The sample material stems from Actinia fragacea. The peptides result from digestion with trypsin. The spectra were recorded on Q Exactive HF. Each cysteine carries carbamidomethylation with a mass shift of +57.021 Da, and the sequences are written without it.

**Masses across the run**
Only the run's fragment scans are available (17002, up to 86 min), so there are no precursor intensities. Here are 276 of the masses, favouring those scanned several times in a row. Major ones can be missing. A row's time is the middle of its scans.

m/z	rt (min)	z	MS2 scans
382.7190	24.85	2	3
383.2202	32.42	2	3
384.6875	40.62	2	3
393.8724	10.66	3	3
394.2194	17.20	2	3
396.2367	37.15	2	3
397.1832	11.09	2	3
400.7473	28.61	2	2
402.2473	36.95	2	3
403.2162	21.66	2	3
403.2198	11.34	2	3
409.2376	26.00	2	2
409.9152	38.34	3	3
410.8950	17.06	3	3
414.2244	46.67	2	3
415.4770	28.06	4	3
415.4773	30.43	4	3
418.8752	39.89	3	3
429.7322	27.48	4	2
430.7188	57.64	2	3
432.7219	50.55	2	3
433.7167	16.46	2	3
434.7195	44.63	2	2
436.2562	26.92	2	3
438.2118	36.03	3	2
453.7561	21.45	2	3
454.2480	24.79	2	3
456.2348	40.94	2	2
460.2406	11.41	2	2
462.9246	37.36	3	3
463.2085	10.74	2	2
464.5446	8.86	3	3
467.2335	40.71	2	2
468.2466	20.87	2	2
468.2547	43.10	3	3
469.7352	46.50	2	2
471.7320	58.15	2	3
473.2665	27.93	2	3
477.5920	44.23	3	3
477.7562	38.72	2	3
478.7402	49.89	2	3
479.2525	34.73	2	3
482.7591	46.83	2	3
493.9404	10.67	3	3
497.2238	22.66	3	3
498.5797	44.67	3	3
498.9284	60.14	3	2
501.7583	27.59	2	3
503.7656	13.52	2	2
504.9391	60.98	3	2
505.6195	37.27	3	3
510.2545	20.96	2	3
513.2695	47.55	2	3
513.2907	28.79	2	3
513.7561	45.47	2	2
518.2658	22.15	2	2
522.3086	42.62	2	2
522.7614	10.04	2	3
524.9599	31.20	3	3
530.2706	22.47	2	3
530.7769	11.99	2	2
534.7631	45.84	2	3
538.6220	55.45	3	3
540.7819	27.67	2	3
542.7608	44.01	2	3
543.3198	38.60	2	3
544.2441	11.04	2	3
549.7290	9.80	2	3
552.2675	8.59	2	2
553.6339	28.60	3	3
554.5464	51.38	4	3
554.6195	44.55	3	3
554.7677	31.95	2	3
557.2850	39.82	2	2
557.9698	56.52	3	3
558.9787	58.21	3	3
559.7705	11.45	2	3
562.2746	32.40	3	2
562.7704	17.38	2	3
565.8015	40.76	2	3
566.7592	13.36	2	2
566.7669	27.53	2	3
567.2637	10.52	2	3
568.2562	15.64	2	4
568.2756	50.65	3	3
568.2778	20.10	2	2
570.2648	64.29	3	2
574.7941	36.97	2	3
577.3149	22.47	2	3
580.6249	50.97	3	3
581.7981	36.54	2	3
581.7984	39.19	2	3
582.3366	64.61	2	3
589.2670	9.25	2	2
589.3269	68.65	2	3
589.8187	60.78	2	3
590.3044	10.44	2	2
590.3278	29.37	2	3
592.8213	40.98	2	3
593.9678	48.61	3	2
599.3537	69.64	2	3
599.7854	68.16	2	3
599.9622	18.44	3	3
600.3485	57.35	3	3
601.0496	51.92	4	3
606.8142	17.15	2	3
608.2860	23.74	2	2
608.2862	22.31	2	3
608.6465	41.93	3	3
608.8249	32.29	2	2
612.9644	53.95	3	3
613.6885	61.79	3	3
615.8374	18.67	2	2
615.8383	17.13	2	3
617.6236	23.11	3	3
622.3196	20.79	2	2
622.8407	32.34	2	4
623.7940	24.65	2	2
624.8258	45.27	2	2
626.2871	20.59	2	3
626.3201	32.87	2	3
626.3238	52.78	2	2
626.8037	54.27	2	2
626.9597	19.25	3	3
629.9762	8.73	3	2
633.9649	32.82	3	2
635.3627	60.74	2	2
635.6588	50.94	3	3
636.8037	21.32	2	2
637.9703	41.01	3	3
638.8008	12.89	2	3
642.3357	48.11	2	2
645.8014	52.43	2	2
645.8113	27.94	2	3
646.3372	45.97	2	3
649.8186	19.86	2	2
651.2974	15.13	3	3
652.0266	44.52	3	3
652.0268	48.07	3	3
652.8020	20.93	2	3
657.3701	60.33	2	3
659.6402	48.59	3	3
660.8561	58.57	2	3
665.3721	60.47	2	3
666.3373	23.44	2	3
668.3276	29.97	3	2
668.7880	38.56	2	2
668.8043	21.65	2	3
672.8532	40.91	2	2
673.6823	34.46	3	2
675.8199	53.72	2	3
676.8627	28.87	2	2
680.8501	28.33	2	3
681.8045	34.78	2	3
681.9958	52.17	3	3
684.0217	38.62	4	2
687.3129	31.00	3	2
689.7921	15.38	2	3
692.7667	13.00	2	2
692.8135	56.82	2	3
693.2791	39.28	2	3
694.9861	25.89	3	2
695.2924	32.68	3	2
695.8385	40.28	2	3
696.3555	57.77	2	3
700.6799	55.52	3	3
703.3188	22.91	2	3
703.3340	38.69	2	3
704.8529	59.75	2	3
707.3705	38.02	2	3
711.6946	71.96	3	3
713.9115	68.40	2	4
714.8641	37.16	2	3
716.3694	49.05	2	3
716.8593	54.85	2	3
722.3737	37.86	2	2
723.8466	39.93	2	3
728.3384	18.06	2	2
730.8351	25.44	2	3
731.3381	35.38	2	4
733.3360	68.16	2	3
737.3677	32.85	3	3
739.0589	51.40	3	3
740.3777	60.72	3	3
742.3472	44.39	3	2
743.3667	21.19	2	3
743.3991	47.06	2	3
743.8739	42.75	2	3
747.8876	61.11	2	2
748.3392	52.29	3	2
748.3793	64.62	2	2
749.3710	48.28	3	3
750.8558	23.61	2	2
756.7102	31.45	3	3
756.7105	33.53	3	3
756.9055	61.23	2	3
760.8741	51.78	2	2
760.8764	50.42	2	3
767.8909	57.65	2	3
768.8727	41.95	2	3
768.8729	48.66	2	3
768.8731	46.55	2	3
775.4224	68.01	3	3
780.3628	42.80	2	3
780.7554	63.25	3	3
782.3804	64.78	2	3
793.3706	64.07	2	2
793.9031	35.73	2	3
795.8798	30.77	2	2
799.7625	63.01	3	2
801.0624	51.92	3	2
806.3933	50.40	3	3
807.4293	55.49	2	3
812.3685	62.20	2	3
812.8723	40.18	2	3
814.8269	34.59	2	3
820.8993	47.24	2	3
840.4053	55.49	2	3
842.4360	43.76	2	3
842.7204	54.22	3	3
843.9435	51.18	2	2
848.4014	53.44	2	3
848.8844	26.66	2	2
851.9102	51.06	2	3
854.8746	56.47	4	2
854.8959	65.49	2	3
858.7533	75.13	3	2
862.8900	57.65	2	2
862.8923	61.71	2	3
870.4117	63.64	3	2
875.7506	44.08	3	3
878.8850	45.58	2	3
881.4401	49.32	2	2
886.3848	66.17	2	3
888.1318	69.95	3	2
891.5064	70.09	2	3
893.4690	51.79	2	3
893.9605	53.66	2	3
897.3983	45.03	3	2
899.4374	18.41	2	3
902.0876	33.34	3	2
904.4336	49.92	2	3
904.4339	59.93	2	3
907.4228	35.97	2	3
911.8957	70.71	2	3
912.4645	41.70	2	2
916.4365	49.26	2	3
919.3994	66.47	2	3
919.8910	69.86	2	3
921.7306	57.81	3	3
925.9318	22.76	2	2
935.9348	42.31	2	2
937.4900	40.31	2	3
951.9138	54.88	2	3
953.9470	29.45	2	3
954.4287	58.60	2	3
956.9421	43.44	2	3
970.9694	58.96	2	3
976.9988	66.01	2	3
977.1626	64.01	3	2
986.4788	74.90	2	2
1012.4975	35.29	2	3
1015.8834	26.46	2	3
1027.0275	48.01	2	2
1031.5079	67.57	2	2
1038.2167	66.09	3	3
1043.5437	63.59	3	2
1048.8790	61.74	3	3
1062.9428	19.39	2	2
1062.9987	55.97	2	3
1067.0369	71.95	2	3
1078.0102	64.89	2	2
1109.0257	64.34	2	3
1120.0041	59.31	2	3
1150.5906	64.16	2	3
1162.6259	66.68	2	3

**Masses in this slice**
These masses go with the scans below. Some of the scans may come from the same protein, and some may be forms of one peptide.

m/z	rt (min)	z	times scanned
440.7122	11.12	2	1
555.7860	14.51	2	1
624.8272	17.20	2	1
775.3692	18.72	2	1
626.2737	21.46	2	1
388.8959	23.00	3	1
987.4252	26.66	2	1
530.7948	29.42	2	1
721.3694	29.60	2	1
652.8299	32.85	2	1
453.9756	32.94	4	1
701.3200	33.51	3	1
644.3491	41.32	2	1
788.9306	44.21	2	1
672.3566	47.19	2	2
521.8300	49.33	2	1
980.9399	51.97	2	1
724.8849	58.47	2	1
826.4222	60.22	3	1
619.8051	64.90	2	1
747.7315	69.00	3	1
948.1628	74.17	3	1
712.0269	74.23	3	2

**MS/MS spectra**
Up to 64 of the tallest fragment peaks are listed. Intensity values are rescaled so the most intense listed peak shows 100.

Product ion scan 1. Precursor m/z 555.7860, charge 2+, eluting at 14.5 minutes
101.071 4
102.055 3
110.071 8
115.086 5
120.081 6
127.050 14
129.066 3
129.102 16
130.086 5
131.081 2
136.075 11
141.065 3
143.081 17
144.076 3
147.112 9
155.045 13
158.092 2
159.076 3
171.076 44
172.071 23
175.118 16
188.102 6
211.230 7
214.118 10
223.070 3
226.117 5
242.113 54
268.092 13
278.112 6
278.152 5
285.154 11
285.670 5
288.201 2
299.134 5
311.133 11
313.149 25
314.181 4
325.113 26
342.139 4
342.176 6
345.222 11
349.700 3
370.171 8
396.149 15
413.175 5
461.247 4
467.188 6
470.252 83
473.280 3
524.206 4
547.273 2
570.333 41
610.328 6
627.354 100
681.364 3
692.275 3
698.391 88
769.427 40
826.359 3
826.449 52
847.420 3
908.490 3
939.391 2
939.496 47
Marked peaks: y(1)+ = 175.118 | y(2)+ = 288.201 | y(3)+ = 345.222 | y(4)+ = 473.280 | y(5)+ = 570.333 | y(6)+ = 627.354 | y(6)++ = 314.181 | y(7)+ = 698.391 | y(7)++ = 349.700 | y(8)+ = 769.427 | y(9)+ = 826.449 | y(10)+ = 939.496 | y(10)++ = 470.252 | b(2)+ = 172.071 | b(4)+ = 342.139 | b(5)+ = 413.175 | y(1)-NH3+ = 158.092 | y(6)-NH3+ = 610.328 | y(7)-NH3+ = 681.364 | b(2)-NH3+ = 155.045 | b(3)-NH3+ = 268.092 | b(4)-NH3+ = 325.113 | b(5)-NH3+ = 396.149 | b(6)-NH3+ = 467.188 | b(7)-NH3+ = 524.206 | a(2)+ = 144.076 | p-NH3++ = 547.273 | AA-CO internal = 115.086 | GA internal = 129.066 | AA internal = 143.081 | P[Oxidation]G internal = 171.076 | PQ internal = 226.117 | P[Oxidation]GA internal = 242.113 | P[Oxidation]GAA internal = 313.149 | P[Oxidation]GAAG internal = 370.171 | immonium Q = 101.071
Proposed sequence: GNP[Oxidation]GAAGPQGLR (fairly high)
From: Collagen alpha-1(I) chain-like (LOC116294868, A0A6P8I0K1, Actinia tenebrosa)

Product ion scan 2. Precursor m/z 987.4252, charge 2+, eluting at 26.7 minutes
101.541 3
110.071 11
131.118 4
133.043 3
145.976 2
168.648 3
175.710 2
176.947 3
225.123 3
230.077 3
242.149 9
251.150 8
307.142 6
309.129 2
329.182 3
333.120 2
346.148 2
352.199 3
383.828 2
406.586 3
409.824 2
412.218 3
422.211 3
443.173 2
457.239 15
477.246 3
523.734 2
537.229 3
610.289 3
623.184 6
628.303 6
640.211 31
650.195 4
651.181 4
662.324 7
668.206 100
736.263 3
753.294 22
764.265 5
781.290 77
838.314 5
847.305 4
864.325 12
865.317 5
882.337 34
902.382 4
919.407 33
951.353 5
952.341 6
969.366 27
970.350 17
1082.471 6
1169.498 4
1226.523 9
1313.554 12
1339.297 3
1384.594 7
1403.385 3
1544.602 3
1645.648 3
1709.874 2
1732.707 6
Marked peaks: y(2)+ = 307.142 | y(4)+ = 477.246 | y(6)+ = 662.324 | y(8)+ = 919.407 | y(9)+ = 1082.471 | y(10)+ = 1169.498 | y(11)+ = 1226.523 | y(12)+ = 1313.554 | y(13)+ = 1384.594 | y(14)+ = 1544.602 | y(15)+ = 1645.648 | y(16)+ = 1732.707 | b(2)+ = 242.149 | b(3)+ = 329.182 | y(8)-NH3+ = 902.382 | b(2)-NH3+ = 225.123 | b(4)-H2O+ = 412.218 | TCA internal = 333.120 | immonium C(cam) = 133.043
Proposed sequence: IQSTCASGSYPCGQGICK (high)
From: MAM and LDL-receptor class A domain-containing protein 2-like (LOC116297172, A0A6P8I808, Actinia tenebrosa)

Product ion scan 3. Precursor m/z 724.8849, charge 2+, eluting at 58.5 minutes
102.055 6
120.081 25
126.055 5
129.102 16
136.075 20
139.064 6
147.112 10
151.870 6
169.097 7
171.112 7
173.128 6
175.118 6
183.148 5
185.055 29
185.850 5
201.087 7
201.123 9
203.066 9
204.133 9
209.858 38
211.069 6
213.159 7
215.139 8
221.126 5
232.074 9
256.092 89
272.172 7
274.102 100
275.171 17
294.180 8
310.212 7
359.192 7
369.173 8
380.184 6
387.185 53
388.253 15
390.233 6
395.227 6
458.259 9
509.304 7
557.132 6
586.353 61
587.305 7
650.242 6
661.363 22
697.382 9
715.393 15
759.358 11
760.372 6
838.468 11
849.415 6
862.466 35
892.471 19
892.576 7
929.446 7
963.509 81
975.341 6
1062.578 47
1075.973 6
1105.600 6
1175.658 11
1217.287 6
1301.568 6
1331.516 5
Marked peaks: y(1)+ = 147.112 | y(2)+ = 204.133 | y(3)+ = 275.171 | y(4)+ = 388.253 | y(6)+ = 586.353 | y(7)+ = 715.393 | y(8)+ = 862.466 | y(9)+ = 963.509 | y(10)+ = 1062.578 | y(11)+ = 1175.658 | b(2)+ = 203.066 | b(3)+ = 274.102 | b(4)+ = 387.185 | b(6)+ = 587.305 | y(1)-H2O+ = 129.102 | y(7)-H2O+ = 697.382 | b(2)-H2O+ = 185.055 | b(3)-H2O+ = 256.092 | b(4)-H2O+ = 369.173 | a(4)+ = 359.192 | VT-CO internal = 173.128 | VT internal = 201.123 | LV internal = 213.159 | TL internal = 215.139 | immonium E = 102.055 | immonium F = 120.081
Proposed sequence: DSALVTFEPTLAGK (high)
From: Ectonucleoside triphosphate diphosphohydrolase 1-like (LOC116307079, A0A6P8IZV8, Actinia tenebrosa)

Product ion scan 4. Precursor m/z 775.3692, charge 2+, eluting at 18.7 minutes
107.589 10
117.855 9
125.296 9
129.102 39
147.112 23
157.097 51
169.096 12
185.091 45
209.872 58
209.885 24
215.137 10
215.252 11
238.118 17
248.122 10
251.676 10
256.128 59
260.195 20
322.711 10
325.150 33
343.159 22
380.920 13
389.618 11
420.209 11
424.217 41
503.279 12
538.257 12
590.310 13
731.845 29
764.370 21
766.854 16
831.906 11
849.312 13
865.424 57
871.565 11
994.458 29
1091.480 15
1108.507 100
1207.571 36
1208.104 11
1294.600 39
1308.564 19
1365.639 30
Marked peaks: y(1)+ = 147.112 | y(2)+ = 260.195 | y(4)+ = 503.279 | y(5)+ = 590.310 | y(7)+ = 764.370 | y(8)+ = 865.424 | y(9)+ = 994.458 | y(10)+ = 1108.507 | y(11)+ = 1207.571 | y(12)+ = 1294.600 | y(13)+ = 1365.639 | y(14)++ = 731.845 | b(2)+ = 185.091 | b(3)+ = 256.128 | b(4)+ = 343.159 | y(1)-H2O+ = 129.102 | y(10)-NH3+ = 1091.480 | b(3)-H2O+ = 238.118 | b(4)-H2O+ = 325.150 | b(5)-H2O+ = 424.217 | b(6)-H2O+ = 538.257 | a(2)+ = 157.097 | p-NH3++ = 766.854 | PA internal = 169.096
Proposed sequence: SPASVNETSSSNELK (high)
From: Protein PRRC2C-like (LOC116297697, A0A6P8IAU6, Actinia tenebrosa)

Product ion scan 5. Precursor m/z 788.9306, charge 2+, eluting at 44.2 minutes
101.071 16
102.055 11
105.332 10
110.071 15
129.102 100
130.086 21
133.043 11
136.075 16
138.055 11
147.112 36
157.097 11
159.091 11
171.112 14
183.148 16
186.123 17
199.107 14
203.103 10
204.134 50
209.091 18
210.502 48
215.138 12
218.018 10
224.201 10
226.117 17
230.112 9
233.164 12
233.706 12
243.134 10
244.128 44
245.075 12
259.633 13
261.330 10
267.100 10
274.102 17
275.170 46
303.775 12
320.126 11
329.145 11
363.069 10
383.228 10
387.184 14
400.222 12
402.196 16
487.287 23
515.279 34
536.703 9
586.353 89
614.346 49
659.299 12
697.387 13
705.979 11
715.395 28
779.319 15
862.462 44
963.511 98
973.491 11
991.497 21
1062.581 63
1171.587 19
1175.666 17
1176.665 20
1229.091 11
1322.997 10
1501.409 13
Relative to scan 3, this peptide measures about 128.09 Da heavier. The peaks in common include that scan's y(1)+, y(2)+, y(3)+, y(6)+, y(9)+, y(10)+ and y(11)+. Moved by the same mass: that scan's b(3)+ to 402.196 (b(4)+ here), b(4)+ to 515.279 (b(5)+ here), b(6)+ to 715.395 (b(7)+ here).
Marked peaks: y(1)+ = 147.112 | y(2)+ = 204.134 | y(3)+ = 275.170 | y(6)+ = 586.353 | y(9)+ = 963.511 | y(10)+ = 1062.581 | y(11)+ = 1175.666 | b(2)+ = 244.128 | b(4)+ = 402.196 | b(5)+ = 515.279 | b(6)+ = 614.346 | b(7)+ = 715.395 | b(8)+ = 862.462 | b(9)+ = 991.497 | y(1)-H2O+ = 129.102 | y(1)-NH3+ = 130.086 | y(2)-H2O+ = 186.123 | b(2)-H2O+ = 226.117 | b(7)-H2O+ = 697.387 | b(9)-H2O+ = 973.491 | b(11)-H2O+ = 1171.587 | a(5)+ = 487.287 | PT-CO internal = 171.112 | PT internal = 199.107 | TL internal = 215.138 | DSA internal = 274.102 | PTLA internal = 383.228 | DSAL internal = 387.184 | immonium E = 102.055 | y(11)+ isotope = 1176.665
Proposed sequence: KDSALVTFEPTLAGK (high)
From: Ectonucleoside triphosphate diphosphohydrolase 1-like (LOC116307079, A0A6P8IZV8, Actinia tenebrosa)

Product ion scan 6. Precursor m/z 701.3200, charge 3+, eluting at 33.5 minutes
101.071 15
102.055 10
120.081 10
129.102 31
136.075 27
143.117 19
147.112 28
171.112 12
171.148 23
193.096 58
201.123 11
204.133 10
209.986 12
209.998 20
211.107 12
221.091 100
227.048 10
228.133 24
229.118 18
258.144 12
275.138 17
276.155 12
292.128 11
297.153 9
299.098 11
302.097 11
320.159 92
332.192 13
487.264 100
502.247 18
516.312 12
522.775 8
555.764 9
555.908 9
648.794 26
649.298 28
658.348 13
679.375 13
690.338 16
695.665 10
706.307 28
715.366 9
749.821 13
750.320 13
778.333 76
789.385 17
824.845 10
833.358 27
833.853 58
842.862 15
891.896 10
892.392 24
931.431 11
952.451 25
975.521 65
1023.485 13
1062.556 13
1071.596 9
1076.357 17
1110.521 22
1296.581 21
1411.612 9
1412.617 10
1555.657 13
Marked peaks: y(1)+ = 147.112 | y(2)+ = 276.155 | y(4)+ = 502.247 | y(5)+ = 658.348 | y(6)+ = 789.385 | y(7)+ = 952.451 | y(8)+ = 1023.485 | y(9)+ = 1110.521 | y(9)++ = 555.764 | y(11)+ = 1296.581 | y(11)++ = 648.794 | y(12)+ = 1411.612 | y(12)++ = 706.307 | y(13)++ = 749.821 | y(14)+ = 1555.657 | y(14)++ = 778.333 | y(16)++ = 891.896 | b(2)+ = 221.091 | b(3)+ = 320.159 | y(1)-H2O+ = 129.102 | y(2)-H2O+ = 258.144 | y(15)-H2O++ = 833.358 | y(15)-NH3++ = 833.853 | a(2)+ = 193.096 | VQ internal = 228.133 | N[Deamidated]GE internal = 302.097 | immonium Q = 101.071 | immonium E = 102.055 | immonium Y = 136.075 | y(11)++ isotope = 649.298 | y(13)++ isotope = 750.320 | y(12)+ isotope = 1412.617
Proposed sequence: GYVVQGSN[Deamidated]GESAYMRPEEK (high)
From: 4-hydroxy-2-oxoglutarate aldolase, mitochondrial (LOC116307006, A0A6P8J0M2, Actinia tenebrosa)

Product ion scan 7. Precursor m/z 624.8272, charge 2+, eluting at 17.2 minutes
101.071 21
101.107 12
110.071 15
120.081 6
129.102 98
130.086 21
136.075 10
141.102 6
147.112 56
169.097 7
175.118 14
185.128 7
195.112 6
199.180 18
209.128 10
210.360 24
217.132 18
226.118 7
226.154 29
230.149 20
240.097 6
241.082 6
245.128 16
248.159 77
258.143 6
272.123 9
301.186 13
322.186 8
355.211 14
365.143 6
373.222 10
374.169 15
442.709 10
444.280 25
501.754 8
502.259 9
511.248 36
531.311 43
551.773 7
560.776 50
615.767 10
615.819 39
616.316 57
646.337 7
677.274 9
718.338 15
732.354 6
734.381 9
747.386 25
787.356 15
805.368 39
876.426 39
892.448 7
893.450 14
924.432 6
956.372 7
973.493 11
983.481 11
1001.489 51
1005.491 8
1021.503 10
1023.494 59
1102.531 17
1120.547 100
Marked peaks: y(1)+ = 147.112 | y(2)+ = 248.159 | y(4)+ = 444.280 | y(5)+ = 531.311 | y(6)+ = 646.337 | y(7)+ = 747.386 | y(8)+ = 876.426 | y(9)+ = 1023.494 | y(10)+ = 1120.547 | y(10)++ = 560.776 | b(2)+ = 226.154 | b(3)+ = 373.222 | b(4)+ = 502.259 | b(6)+ = 718.338 | b(7)+ = 805.368 | b(9)+ = 1001.489 | b(10)+ = 1102.531 | b(10)++ = 551.773 | y(1)-H2O+ = 129.102 | y(1)-NH3+ = 130.086 | y(2)-H2O+ = 230.149 | y(9)-H2O+ = 1005.491 | b(2)-NH3+ = 209.128 | b(3)-H2O+ = 355.211 | b(7)-H2O+ = 787.356 | b(8)-H2O++ = 442.709 | b(9)-H2O+ = 983.481 | a(1)+ = 101.107 | a(9)+ = 973.493 | p-H2O++ = 615.819 | p-NH3++ = 616.316 | PF-CO internal = 217.132 | PF internal = 245.128 | PFE internal = 374.169 | PFETDS internal = 677.274 | immonium F = 120.081
Proposed sequence: KPFETDSPVTK (high)
From: Probable S-adenosylmethionine-dependent methyltransferase At5g38780 isoform X1 (LOC116292085, A0A6P8HRC1, Actinia tenebrosa)

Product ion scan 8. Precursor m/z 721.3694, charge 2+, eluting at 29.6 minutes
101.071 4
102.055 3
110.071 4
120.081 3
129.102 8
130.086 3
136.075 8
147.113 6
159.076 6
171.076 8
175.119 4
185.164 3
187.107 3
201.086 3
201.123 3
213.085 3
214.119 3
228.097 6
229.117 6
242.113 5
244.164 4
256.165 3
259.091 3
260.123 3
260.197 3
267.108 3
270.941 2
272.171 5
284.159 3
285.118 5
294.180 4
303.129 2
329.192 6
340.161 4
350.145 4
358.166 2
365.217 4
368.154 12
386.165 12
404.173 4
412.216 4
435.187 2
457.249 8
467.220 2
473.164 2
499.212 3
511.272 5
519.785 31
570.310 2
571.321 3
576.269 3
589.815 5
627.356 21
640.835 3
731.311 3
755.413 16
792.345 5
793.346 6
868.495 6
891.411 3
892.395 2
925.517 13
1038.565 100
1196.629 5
Marked peaks: y(1)+ = 175.119 | y(2)+ = 272.171 | y(3)+ = 329.192 | y(4)+ = 457.249 | y(6)+ = 627.356 | y(7)+ = 755.413 | y(8)+ = 868.495 | y(9)+ = 925.517 | y(10)+ = 1038.565 | y(10)++ = 519.785 | y(11)++ = 570.310 | y(12)+ = 1196.629 | b(4)+ = 303.129 | b(5)+ = 404.173 | y(10)-NH3++ = 511.272 | y(12)-H2O++ = 589.815 | y(13)-NH3++ = 640.835 | b(3)-H2O+ = 228.097 | b(4)-H2O+ = 285.118 | b(5)-H2O+ = 386.165 | b(6)-H2O+ = 499.212 | TG internal = 159.076 | P[Oxidation]G internal = 171.076 | TGT-H2O internal = 242.113 | TGT internal = 260.123 | P[Oxidation]GL internal = 284.159 | P[Oxidation]GLQ internal = 412.216 | immonium Q = 101.071
Proposed sequence: GSTGTP[Oxidation]GLQGLQGPR (fairly high)
From: Collagen alpha-1(I) chain-like (LOC116294868, A0A6P8I0K1, Actinia tenebrosa)

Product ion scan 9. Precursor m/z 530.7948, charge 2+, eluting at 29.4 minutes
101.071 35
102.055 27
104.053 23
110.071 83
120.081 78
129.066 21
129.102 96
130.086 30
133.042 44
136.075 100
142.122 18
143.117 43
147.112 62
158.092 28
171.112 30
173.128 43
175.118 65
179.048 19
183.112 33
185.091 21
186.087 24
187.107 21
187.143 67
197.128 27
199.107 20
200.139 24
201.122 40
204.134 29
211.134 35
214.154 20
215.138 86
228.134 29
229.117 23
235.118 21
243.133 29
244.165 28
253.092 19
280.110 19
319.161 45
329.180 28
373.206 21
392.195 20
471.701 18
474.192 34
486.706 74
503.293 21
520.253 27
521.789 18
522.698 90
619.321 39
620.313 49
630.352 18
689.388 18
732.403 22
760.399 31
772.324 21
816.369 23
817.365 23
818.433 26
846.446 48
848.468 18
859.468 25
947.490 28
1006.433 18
Marked peaks: y(1)+ = 147.112 | y(3)+ = 392.195 | y(4)+ = 520.253 | y(5)+ = 619.321 | y(6)+ = 732.403 | y(7)+ = 846.446 | y(8)+ = 947.490 | b(2)+ = 215.138 | b(3)+ = 329.180 | y(1)-H2O+ = 129.102 | y(1)-NH3+ = 130.086 | b(2)-H2O+ = 197.128 | a(2)+ = 187.143 | p-H2O++ = 521.789 | immonium Q = 101.071 | immonium M = 104.053
Proposed sequence: ITNLVQNMK (high)
From: Glypican-6-like (LOC116286808, A0A6P8H9T8, Actinia tenebrosa)

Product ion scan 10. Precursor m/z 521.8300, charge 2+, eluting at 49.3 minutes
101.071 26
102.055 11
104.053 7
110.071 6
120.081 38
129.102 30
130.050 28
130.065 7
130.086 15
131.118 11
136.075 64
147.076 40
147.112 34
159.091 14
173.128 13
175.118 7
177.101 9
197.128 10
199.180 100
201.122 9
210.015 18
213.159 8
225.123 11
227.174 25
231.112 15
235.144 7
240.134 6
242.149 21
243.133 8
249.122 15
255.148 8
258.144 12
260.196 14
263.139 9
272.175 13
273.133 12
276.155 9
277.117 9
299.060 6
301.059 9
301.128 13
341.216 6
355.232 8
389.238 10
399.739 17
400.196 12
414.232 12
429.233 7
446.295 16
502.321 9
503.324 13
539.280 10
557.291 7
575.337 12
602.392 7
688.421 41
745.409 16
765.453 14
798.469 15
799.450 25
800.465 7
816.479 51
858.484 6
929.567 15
Marked peaks: none
Proposed sequence: not identified

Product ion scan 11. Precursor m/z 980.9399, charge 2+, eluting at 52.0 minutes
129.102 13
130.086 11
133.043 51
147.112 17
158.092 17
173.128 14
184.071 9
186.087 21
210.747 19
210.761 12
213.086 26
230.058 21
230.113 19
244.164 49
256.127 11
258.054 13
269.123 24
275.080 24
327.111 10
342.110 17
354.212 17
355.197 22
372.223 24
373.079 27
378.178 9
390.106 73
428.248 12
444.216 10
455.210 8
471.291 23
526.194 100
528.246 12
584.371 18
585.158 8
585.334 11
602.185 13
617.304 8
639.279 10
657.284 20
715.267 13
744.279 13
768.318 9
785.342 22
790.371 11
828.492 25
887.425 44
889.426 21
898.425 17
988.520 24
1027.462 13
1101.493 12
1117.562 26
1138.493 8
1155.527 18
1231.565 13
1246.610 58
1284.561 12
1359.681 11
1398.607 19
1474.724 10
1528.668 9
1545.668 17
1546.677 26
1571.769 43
Marked peaks: y(1)+ = 147.112 | y(2)+ = 244.164 | y(3)+ = 372.223 | y(4)+ = 471.291 | y(5)+ = 584.371 | y(7)+ = 828.492 | y(8)+ = 988.520 | y(9)+ = 1117.562 | y(10)+ = 1246.610 | y(11)+ = 1359.681 | y(12)+ = 1474.724 | y(13)+ = 1571.769 | b(2)+ = 275.080 | b(3)+ = 390.106 | b(5)+ = 602.185 | b(6)+ = 715.267 | y(1)-H2O+ = 129.102 | y(1)-NH3+ = 130.086 | y(3)-H2O+ = 354.212 | y(3)-NH3+ = 355.197 | b(2)-NH3+ = 258.054 | b(3)-NH3+ = 373.079 | b(5)-NH3+ = 585.158 | a(1)+ = 133.043 | DP internal = 213.086 | PDIE internal = 455.210 | PFIVQ internal = 585.334 | PDIEEC internal = 744.279
Proposed sequence: CNDPDIEECPFIVQPK (high)
From: Ectonucleoside triphosphate diphosphohydrolase 1-like (LOC116307079, A0A6P8IZV8, Actinia tenebrosa)

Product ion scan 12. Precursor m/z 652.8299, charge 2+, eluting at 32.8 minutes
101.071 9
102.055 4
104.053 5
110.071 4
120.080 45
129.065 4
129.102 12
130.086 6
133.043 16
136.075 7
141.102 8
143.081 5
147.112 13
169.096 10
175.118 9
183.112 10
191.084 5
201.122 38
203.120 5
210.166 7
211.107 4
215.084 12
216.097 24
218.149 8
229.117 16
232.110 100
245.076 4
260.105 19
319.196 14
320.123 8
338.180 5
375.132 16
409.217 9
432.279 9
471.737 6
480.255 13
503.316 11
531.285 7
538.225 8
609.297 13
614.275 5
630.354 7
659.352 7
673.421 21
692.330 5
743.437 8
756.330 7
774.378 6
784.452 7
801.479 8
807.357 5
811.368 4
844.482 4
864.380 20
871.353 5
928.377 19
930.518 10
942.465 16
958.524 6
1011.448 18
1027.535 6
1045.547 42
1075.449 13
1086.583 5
Marked peaks: y(1)+ = 147.112 | y(2)+ = 218.149 | y(3)+ = 319.196 | y(4)+ = 432.279 | y(5)+ = 503.316 | y(7)+ = 673.421 | y(8)+ = 801.479 | y(9)+ = 930.518 | y(10)+ = 1045.547 | b(2)+ = 260.105 | b(3)+ = 375.132 | y(1)-H2O+ = 129.102 | y(1)-NH3+ = 130.086 | y(2)-NH3+ = 201.122 | y(8)-NH3+ = 784.452 | y(10)-H2O+ = 1027.535 | a(1)+ = 133.043 | a(2)+ = 232.110 | DE internal = 245.076 | immonium Q = 101.071 | immonium E = 102.055
Proposed sequence: CVDEQGLALTAK (high)
From: Late endosomal/lysosomal adaptor and MAPK and MTOR activator 5 (LOC116289328, A0A6P8HA96, Actinia tenebrosa)

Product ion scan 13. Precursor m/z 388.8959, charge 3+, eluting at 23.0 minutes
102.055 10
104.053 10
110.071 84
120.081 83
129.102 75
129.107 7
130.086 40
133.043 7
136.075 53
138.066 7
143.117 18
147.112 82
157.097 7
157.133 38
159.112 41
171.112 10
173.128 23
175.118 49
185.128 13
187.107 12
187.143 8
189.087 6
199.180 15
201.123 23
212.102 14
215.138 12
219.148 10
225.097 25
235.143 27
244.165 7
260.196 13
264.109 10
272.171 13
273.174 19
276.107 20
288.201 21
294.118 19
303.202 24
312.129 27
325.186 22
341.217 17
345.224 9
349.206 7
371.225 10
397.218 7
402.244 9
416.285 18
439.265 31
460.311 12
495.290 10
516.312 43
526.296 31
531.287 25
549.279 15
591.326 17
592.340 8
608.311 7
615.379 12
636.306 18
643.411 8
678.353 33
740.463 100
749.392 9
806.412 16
Marked peaks: y(1)+ = 147.112 | y(3)+ = 303.202 | y(4)+ = 416.285 | y(6)+ = 643.411 | y(7)+ = 740.463 | y(8)++ = 439.265 | y(10)++ = 526.296 | b(2)+ = 201.123 | b(6)+ = 636.306 | b(7)+ = 749.392 | y(1)-H2O+ = 129.102 | y(1)-NH3+ = 130.086 | a(2)+ = 173.128 | a(6)+ = 608.311 | SSH-H2O internal = 294.118 | SSH internal = 312.129 | PNI internal = 325.186 | NII internal = 341.217 | PNIIG internal = 495.290 | immonium H = 110.071
Proposed sequence: LSSHPNIIGVK (high)
From: 4-hydroxy-2-oxoglutarate aldolase, mitochondrial (LOC116307006, A0A6P8J0M2, Actinia tenebrosa)

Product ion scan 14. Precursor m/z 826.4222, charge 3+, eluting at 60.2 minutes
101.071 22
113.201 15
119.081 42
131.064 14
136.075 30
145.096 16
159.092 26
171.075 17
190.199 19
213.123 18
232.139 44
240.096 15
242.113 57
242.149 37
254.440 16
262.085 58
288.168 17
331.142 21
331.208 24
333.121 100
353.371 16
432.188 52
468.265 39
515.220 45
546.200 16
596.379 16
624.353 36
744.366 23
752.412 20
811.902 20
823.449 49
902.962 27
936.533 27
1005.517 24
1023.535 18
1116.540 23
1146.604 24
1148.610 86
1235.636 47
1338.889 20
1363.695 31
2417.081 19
Marked peaks: y(2)+ = 232.139 | y(3)+ = 331.208 | y(4)+ = 468.265 | y(6)+ = 624.353 | y(7)+ = 752.412 | y(8)+ = 823.449 | y(9)+ = 936.533 | y(11)+ = 1148.610 | y(12)+ = 1235.636 | y(13)+ = 1363.695 | y(17)++ = 902.962 | y(19)++ = 1023.535 | b(2)+ = 262.085 | b(3)+ = 333.121 | b(4)+ = 432.188 | b(7)+ = 744.366 | LQ internal = 242.149 | CAV internal = 331.142 | immonium Q = 101.071
Proposed sequence: TCAVLQAIEQQSPDIAQGVHVGR (high)
From: methionine adenosyltransferase (LOC116307150, A0A6P8J0X4, Actinia tenebrosa)

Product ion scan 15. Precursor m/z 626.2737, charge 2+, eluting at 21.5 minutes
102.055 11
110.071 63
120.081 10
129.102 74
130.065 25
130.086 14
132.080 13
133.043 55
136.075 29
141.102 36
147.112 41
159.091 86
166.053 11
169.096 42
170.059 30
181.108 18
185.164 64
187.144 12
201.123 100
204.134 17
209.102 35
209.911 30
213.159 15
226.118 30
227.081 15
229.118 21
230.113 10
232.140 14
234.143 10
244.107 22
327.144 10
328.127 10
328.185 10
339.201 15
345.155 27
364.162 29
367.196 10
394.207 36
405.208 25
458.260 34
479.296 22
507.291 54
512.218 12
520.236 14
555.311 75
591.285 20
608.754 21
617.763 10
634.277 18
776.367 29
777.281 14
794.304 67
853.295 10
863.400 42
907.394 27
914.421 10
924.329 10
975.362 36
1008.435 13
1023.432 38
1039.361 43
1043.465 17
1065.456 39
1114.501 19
Marked peaks: y(1)+ = 147.112 | y(2)+ = 204.134 | y(3)+ = 364.162 | y(5)+ = 591.285 | y(7)+ = 776.367 | y(8)+ = 863.400 | y(9)+ = 1023.432 | y(9)++ = 512.218 | b(2)+ = 229.118 | y(1)-H2O+ = 129.102 | y(1)-NH3+ = 130.086 | a(2)+ = 201.123 | p-NH3++ = 617.763 | immonium C(cam) = 133.043
Proposed sequence: DICSGQNLCGK (high)
From: MAM and LDL-receptor class A domain-containing protein 2-like (LOC116297172, A0A6P8I808, Actinia tenebrosa)

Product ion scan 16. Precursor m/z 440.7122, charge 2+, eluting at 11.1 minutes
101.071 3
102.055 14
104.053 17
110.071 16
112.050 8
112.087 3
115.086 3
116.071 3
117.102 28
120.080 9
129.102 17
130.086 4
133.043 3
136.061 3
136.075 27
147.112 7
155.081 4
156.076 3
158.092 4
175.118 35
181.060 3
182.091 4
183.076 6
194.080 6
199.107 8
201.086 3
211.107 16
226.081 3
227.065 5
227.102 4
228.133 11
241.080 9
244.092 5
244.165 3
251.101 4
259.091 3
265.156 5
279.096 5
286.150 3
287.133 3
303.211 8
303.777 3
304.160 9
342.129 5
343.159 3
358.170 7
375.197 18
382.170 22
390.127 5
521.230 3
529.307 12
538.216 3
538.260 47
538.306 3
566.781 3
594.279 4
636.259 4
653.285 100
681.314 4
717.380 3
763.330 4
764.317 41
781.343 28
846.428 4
Marked peaks: y(1)+ = 175.118 | y(2)+ = 304.160 | y(3)+ = 375.197 | y(4)+ = 538.260 | y(5)+ = 653.285 | y(6)+ = 781.343 | b(2)+ = 228.133 | b(3)+ = 343.159 | y(1)-NH3+ = 158.092 | y(2)-H2O+ = 286.150 | y(2)-NH3+ = 287.133 | y(3)-NH3+ = 358.170 | y(4)-NH3+ = 521.230 | y(5)-NH3+ = 636.259 | y(6)-H2O+ = 763.330 | y(6)-NH3+ = 764.317 | y(6)-H2O++ = 382.170 | b(2)-NH3+ = 211.107 | AE-H2O internal = 183.076 | AE internal = 201.086 | QD internal = 244.092 | DY-CO internal = 251.101 | DY internal = 279.096 | immonium Q = 101.071 | immonium E = 102.055 | immonium R-NH3 = 112.087 | immonium Y = 136.075
Proposed sequence: VQDYAER (high)
From: Large ribosomal subunit protein uL2 (LOC116300781, A0A6P8IFR2, Actinia tenebrosa)

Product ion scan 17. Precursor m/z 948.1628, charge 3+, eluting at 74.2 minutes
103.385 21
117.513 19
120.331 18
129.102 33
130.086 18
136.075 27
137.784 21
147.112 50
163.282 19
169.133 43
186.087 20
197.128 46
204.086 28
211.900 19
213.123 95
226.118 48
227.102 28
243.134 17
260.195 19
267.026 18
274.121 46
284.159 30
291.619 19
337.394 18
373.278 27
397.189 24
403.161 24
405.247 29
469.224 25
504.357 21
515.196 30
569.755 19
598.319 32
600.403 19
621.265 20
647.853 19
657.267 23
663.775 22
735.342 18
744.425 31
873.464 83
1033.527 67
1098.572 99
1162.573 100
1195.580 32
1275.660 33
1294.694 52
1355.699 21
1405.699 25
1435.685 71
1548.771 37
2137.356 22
Marked peaks: y(1)+ = 147.112 | y(2)+ = 260.195 | y(3)+ = 373.278 | y(5)+ = 600.403 | y(9)+ = 1033.527 | y(10)+ = 1162.573 | y(11)+ = 1275.660 | y(12)+ = 1435.685 | y(13)+ = 1548.771 | b(3)+ = 405.247 | b(6)+ = 744.425 | b(7)+ = 873.464 | b(9)+ = 1098.572 | b(10)++ = 598.319 | b(11)+ = 1294.694 | b(11)++ = 647.853 | y(1)-H2O+ = 129.102 | y(1)-NH3+ = 130.086 | PV-CO internal = 169.133 | PV internal = 197.128 | PQ internal = 226.118 | PE internal = 227.102 | EI internal = 243.134 | IC internal = 274.121 | CLE internal = 403.161 | PEIE internal = 469.224 | immonium Y = 136.075
Proposed sequence: KLYPEIEPQPVICLESDACNLLIK (high)
From: Late endosomal/lysosomal adaptor and MAPK and MTOR activator 5 (LOC116289328, A0A6P8HA96, Actinia tenebrosa)

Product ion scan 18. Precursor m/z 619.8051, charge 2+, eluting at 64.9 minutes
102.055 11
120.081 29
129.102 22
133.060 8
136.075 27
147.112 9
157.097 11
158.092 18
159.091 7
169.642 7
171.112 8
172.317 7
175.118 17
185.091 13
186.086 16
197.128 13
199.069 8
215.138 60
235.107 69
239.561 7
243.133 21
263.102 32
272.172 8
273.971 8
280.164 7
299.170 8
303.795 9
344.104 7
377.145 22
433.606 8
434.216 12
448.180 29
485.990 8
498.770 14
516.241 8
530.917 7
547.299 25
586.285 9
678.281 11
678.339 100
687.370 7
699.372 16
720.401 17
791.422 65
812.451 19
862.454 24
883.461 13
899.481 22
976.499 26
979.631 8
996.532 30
Marked peaks: y(1)+ = 175.118 | y(3)+ = 434.216 | y(4)+ = 547.299 | y(5)+ = 678.339 | y(6)+ = 791.422 | y(7)+ = 862.454 | y(8)+ = 976.499 | b(2)+ = 263.102 | b(3)+ = 377.145 | b(4)+ = 448.180 | y(1)-NH3+ = 158.092 | a(2)+ = 235.107 | NA internal = 186.086 | NAI internal = 299.170 | immonium F = 120.081
Proposed sequence: DFNAIMLQMR (high)
From: Uncharacterized protein LOC116306425 isoform X1 (LOC116306425, A0A6P8IYU9, Actinia tenebrosa)

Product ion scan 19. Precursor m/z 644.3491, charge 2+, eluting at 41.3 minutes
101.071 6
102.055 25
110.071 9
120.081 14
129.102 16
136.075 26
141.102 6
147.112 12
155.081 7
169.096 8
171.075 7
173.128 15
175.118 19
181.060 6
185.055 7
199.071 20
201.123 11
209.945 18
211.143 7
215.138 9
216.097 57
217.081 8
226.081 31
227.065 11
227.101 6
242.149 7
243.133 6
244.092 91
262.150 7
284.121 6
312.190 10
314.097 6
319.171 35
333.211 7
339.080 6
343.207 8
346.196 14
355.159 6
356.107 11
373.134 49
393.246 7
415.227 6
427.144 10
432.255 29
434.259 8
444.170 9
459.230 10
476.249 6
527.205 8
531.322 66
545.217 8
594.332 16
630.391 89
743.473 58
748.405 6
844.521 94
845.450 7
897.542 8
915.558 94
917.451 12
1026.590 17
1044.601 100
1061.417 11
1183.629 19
Marked peaks: y(1)+ = 147.112 | y(4)+ = 531.322 | y(5)+ = 630.391 | y(6)+ = 743.473 | y(8)+ = 915.558 | y(9)+ = 1044.601 | b(3)+ = 244.092 | b(4)+ = 373.134 | b(6)+ = 545.217 | y(1)-H2O+ = 129.102 | y(8)-H2O+ = 897.542 | y(9)-H2O+ = 1026.590 | b(3)-H2O+ = 226.081 | b(6)-H2O+ = 527.205 | a(3)+ = 216.097 | immonium E = 102.055
Proposed sequence: GGEETALVRLDK (medium)

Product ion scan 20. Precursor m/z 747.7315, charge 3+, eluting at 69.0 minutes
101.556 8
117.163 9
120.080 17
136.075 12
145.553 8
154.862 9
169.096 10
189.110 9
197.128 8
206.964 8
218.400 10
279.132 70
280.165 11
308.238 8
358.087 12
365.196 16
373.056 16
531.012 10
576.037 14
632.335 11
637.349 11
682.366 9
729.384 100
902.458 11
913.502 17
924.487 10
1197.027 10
Marked peaks: y(5)+ = 632.335 | y(6)+ = 729.384 | y(6)++ = 365.196 | y(8)+ = 913.502 | b(9)+ = 902.458 | PLPSLE internal = 637.349 | immonium Y = 136.075
Proposed sequence: YTGPVSSPLPSLEALPQDTLR (low)
From: Glypican-6-like (LOC116286808, A0A6P8H9T8, Actinia tenebrosa), if the peptide is right

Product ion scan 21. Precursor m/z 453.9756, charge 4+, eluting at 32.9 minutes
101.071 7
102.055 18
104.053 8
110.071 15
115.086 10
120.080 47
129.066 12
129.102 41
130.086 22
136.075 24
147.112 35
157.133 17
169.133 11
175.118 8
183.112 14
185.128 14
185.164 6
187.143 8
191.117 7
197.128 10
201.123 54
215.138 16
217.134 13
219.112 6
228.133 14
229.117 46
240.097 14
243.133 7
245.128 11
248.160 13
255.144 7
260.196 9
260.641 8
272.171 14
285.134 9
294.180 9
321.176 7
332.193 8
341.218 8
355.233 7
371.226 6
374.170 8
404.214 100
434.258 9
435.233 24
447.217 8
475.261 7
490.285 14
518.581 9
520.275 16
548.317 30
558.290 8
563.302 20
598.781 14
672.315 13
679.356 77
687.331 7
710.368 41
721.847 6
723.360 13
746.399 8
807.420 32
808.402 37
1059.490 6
Marked peaks: y(1)+ = 147.112 | y(2)+ = 248.160 | y(4)+ = 558.290 | y(5)+ = 687.331 | y(8)+ = 1059.490 | y(9)++ = 598.781 | y(10)++ = 672.315 | y(11)++ = 721.847 | b(2)+ = 243.133 | y(1)-H2O+ = 129.102 | y(1)-NH3+ = 130.086 | a(2)+ = 215.138 | immonium Q = 101.071 | immonium E = 102.055 | immonium H = 110.071 | immonium F = 120.080 | immonium Y = 136.075
Proposed sequence: LEQVFHDKEEYFTK (high)
From: a variant or close relative of Uncharacterized protein LOC116299663 (LOC116299663, A0A6P8IDF9, Actinia tenebrosa)

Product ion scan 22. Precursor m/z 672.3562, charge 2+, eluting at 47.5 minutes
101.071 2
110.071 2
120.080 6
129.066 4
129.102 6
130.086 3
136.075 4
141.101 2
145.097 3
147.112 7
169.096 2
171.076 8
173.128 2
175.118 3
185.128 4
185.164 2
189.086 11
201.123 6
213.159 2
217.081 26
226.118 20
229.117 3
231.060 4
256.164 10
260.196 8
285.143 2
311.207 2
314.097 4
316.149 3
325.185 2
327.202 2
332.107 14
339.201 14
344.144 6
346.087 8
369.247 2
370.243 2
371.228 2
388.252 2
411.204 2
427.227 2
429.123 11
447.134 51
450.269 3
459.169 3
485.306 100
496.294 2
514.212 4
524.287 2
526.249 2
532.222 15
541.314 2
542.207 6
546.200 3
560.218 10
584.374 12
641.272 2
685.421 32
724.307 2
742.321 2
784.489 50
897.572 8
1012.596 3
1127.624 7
Marked peaks: y(1)+ = 147.112 | y(2)+ = 260.196 | y(3)+ = 388.252 | y(4)+ = 485.306 | y(5)+ = 584.374 | y(6)+ = 685.421 | y(7)+ = 784.489 | y(8)+ = 897.572 | y(9)+ = 1012.596 | y(10)+ = 1127.624 | b(2)+ = 217.081 | b(3)+ = 332.107 | b(4)+ = 447.134 | b(5)+ = 560.218 | y(1)-H2O+ = 129.102 | y(1)-NH3+ = 130.086 | y(3)-H2O+ = 370.243 | y(3)-NH3+ = 371.228 | b(3)-H2O+ = 314.097 | b(4)-H2O+ = 429.123 | b(5)-H2O+ = 542.207 | b(6)-H2O+ = 641.272 | b(7)-H2O+ = 742.321 | a(2)+ = 189.086 | a(5)+ = 532.222 | VT-CO internal = 173.128 | IV-CO internal = 185.164 | VT internal = 201.123 | IV internal = 213.159 | PQ internal = 226.118 | DI internal = 229.117 | DD internal = 231.060 | VPQ internal = 325.185 | PQI internal = 339.201 | DDI internal = 344.144 | DDD internal = 346.087 | DDDI internal = 459.169 | immonium Q = 101.071
Proposed sequence: TDDDIVTVPQIK (high)
From: Ectonucleoside triphosphate diphosphohydrolase 1-like (LOC116307079, A0A6P8IZV8, Actinia tenebrosa)

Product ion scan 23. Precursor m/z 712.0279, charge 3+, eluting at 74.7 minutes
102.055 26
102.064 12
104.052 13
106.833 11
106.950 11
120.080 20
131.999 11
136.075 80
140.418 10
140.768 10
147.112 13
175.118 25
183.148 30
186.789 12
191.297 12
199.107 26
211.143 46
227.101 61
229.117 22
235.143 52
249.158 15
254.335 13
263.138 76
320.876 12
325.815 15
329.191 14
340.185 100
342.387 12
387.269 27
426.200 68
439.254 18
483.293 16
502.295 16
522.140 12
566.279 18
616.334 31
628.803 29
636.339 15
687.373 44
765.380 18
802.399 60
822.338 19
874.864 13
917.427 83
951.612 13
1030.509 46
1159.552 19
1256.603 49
Marked peaks: y(1)+ = 175.118 | y(3)+ = 387.269 | y(4)+ = 502.295 | y(5)+ = 616.334 | y(6)+ = 687.373 | y(7)+ = 802.399 | y(8)+ = 917.427 | y(9)+ = 1030.509 | y(10)+ = 1159.552 | y(11)+ = 1256.603 | y(11)++ = 628.803 | b(2)+ = 263.138 | b(3)+ = 426.200 | b(5)+ = 636.339 | a(2)+ = 235.143 | LP-CO internal = 183.148 | EP-CO internal = 199.107 | LP internal = 211.143 | EP internal = 227.101 | LD internal = 229.117 | PLE internal = 340.185 | PLEPE internal = 566.279 | immonium E = 102.055 | immonium Y = 136.075
Proposed sequence: VYYLPLEPELDDANDVLR (high)
From: dCMP deaminase (LOC116286849, A0A6P8H1R2, Actinia tenebrosa)

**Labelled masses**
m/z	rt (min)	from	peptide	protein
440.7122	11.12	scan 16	VQDYAER	Large ribosomal subunit protein uL2 (A0A6P8IFR2)
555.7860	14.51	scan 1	GNP[Oxidation]GAAGPQGLR	Collagen alpha-1(I) chain-like (A0A6P8I0K1)
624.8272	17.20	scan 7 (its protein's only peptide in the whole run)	KPFETDSPVTK	Probable S-adenosylmethionine-dependent methyltransferase At5g38780 isoform X1 (A0A6P8HRC1) (rests on one peptide)
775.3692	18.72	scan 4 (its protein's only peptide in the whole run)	SPASVNETSSSNELK	Protein PRRC2C-like (A0A6P8IAU6) (rests on one peptide)
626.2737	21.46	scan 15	DICSGQNLCGK	MAM and LDL-receptor class A domain-containing protein 2-like (A0A6P8I808)
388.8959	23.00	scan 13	LSSHPNIIGVK	4-hydroxy-2-oxoglutarate aldolase, mitochondrial (A0A6P8J0M2)
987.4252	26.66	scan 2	IQSTCASGSYPCGQGICK	MAM and LDL-receptor class A domain-containing protein 2-like (A0A6P8I808)
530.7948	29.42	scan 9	ITNLVQNMK	Glypican-6-like (A0A6P8H9T8)
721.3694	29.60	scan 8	GSTGTP[Oxidation]GLQGLQGPR	Collagen alpha-1(I) chain-like (A0A6P8I0K1)
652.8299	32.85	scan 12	CVDEQGLALTAK	Late endosomal/lysosomal adaptor and MAPK and MTOR activator 5 (A0A6P8HA96)
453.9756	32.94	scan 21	LEQVFHDKEEYFTK	a variant or close relative of Uncharacterized protein LOC116299663 (A0A6P8IDF9)
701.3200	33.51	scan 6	GYVVQGSN[Deamidated]GESAYMRPEEK	4-hydroxy-2-oxoglutarate aldolase, mitochondrial (A0A6P8J0M2)
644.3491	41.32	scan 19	GGEETALVRLDK (uncertain)	-
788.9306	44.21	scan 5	KDSALVTFEPTLAGK	Ectonucleoside triphosphate diphosphohydrolase 1-like (A0A6P8IZV8)
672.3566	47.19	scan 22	TDDDIVTVPQIK	Ectonucleoside triphosphate diphosphohydrolase 1-like (A0A6P8IZV8)
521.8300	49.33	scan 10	unlabelled	-
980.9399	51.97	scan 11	CNDPDIEECPFIVQPK	Ectonucleoside triphosphate diphosphohydrolase 1-like (A0A6P8IZV8)
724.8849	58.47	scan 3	DSALVTFEPTLAGK	Ectonucleoside triphosphate diphosphohydrolase 1-like (A0A6P8IZV8)
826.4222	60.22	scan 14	TCAVLQAIEQQSPDIAQGVHVGR	methionine adenosyltransferase (A0A6P8J0X4)
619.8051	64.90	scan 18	DFNAIMLQMR	Uncharacterized protein LOC116306425 isoform X1 (A0A6P8IYU9)
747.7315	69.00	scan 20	YTGPVSSPLPSLEALPQDTLR (uncertain)	Glypican-6-like (A0A6P8H9T8), if the peptide is right
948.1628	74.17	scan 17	KLYPEIEPQPVICLESDACNLLIK	Late endosomal/lysosomal adaptor and MAPK and MTOR activator 5 (A0A6P8HA96)
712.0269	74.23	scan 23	VYYLPLEPELDDANDVLR	dCMP deaminase (A0A6P8H1R2)

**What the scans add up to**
- Scans 1 and 8: 2 peptides of Collagen alpha-1(I) chain-like (LOC116294868, A0A6P8I0K1, Actinia tenebrosa). These scans cover residues 682-693 and 1003-1017 of its 1413 residues.
- Scans 2 and 15: 2 peptides of MAM and LDL-receptor class A domain-containing protein 2-like (LOC116297172, A0A6P8I808, Actinia tenebrosa). These scans cover residues 9209-9219 and 9269-9286 of its 9520 residues.
- Scans 3, 5, 11 and 22: 4 peptides of Ectonucleoside triphosphate diphosphohydrolase 1-like (LOC116307079, A0A6P8IZV8, Actinia tenebrosa). These scans cover residues 201-215, 292-307 and 330-341 of its 417 residues.
- Scans 6 and 13: 2 peptides of 4-hydroxy-2-oxoglutarate aldolase, mitochondrial (LOC116307006, A0A6P8J0M2, Actinia tenebrosa). These scans cover residues 102-120 and 217-227 of its 359 residues.
- Scans 12 and 17: 2 peptides of Late endosomal/lysosomal adaptor and MAPK and MTOR activator 5 (LOC116289328, A0A6P8HA96, Actinia tenebrosa). These scans cover residues 23-34 and 54-77 of its 91 residues.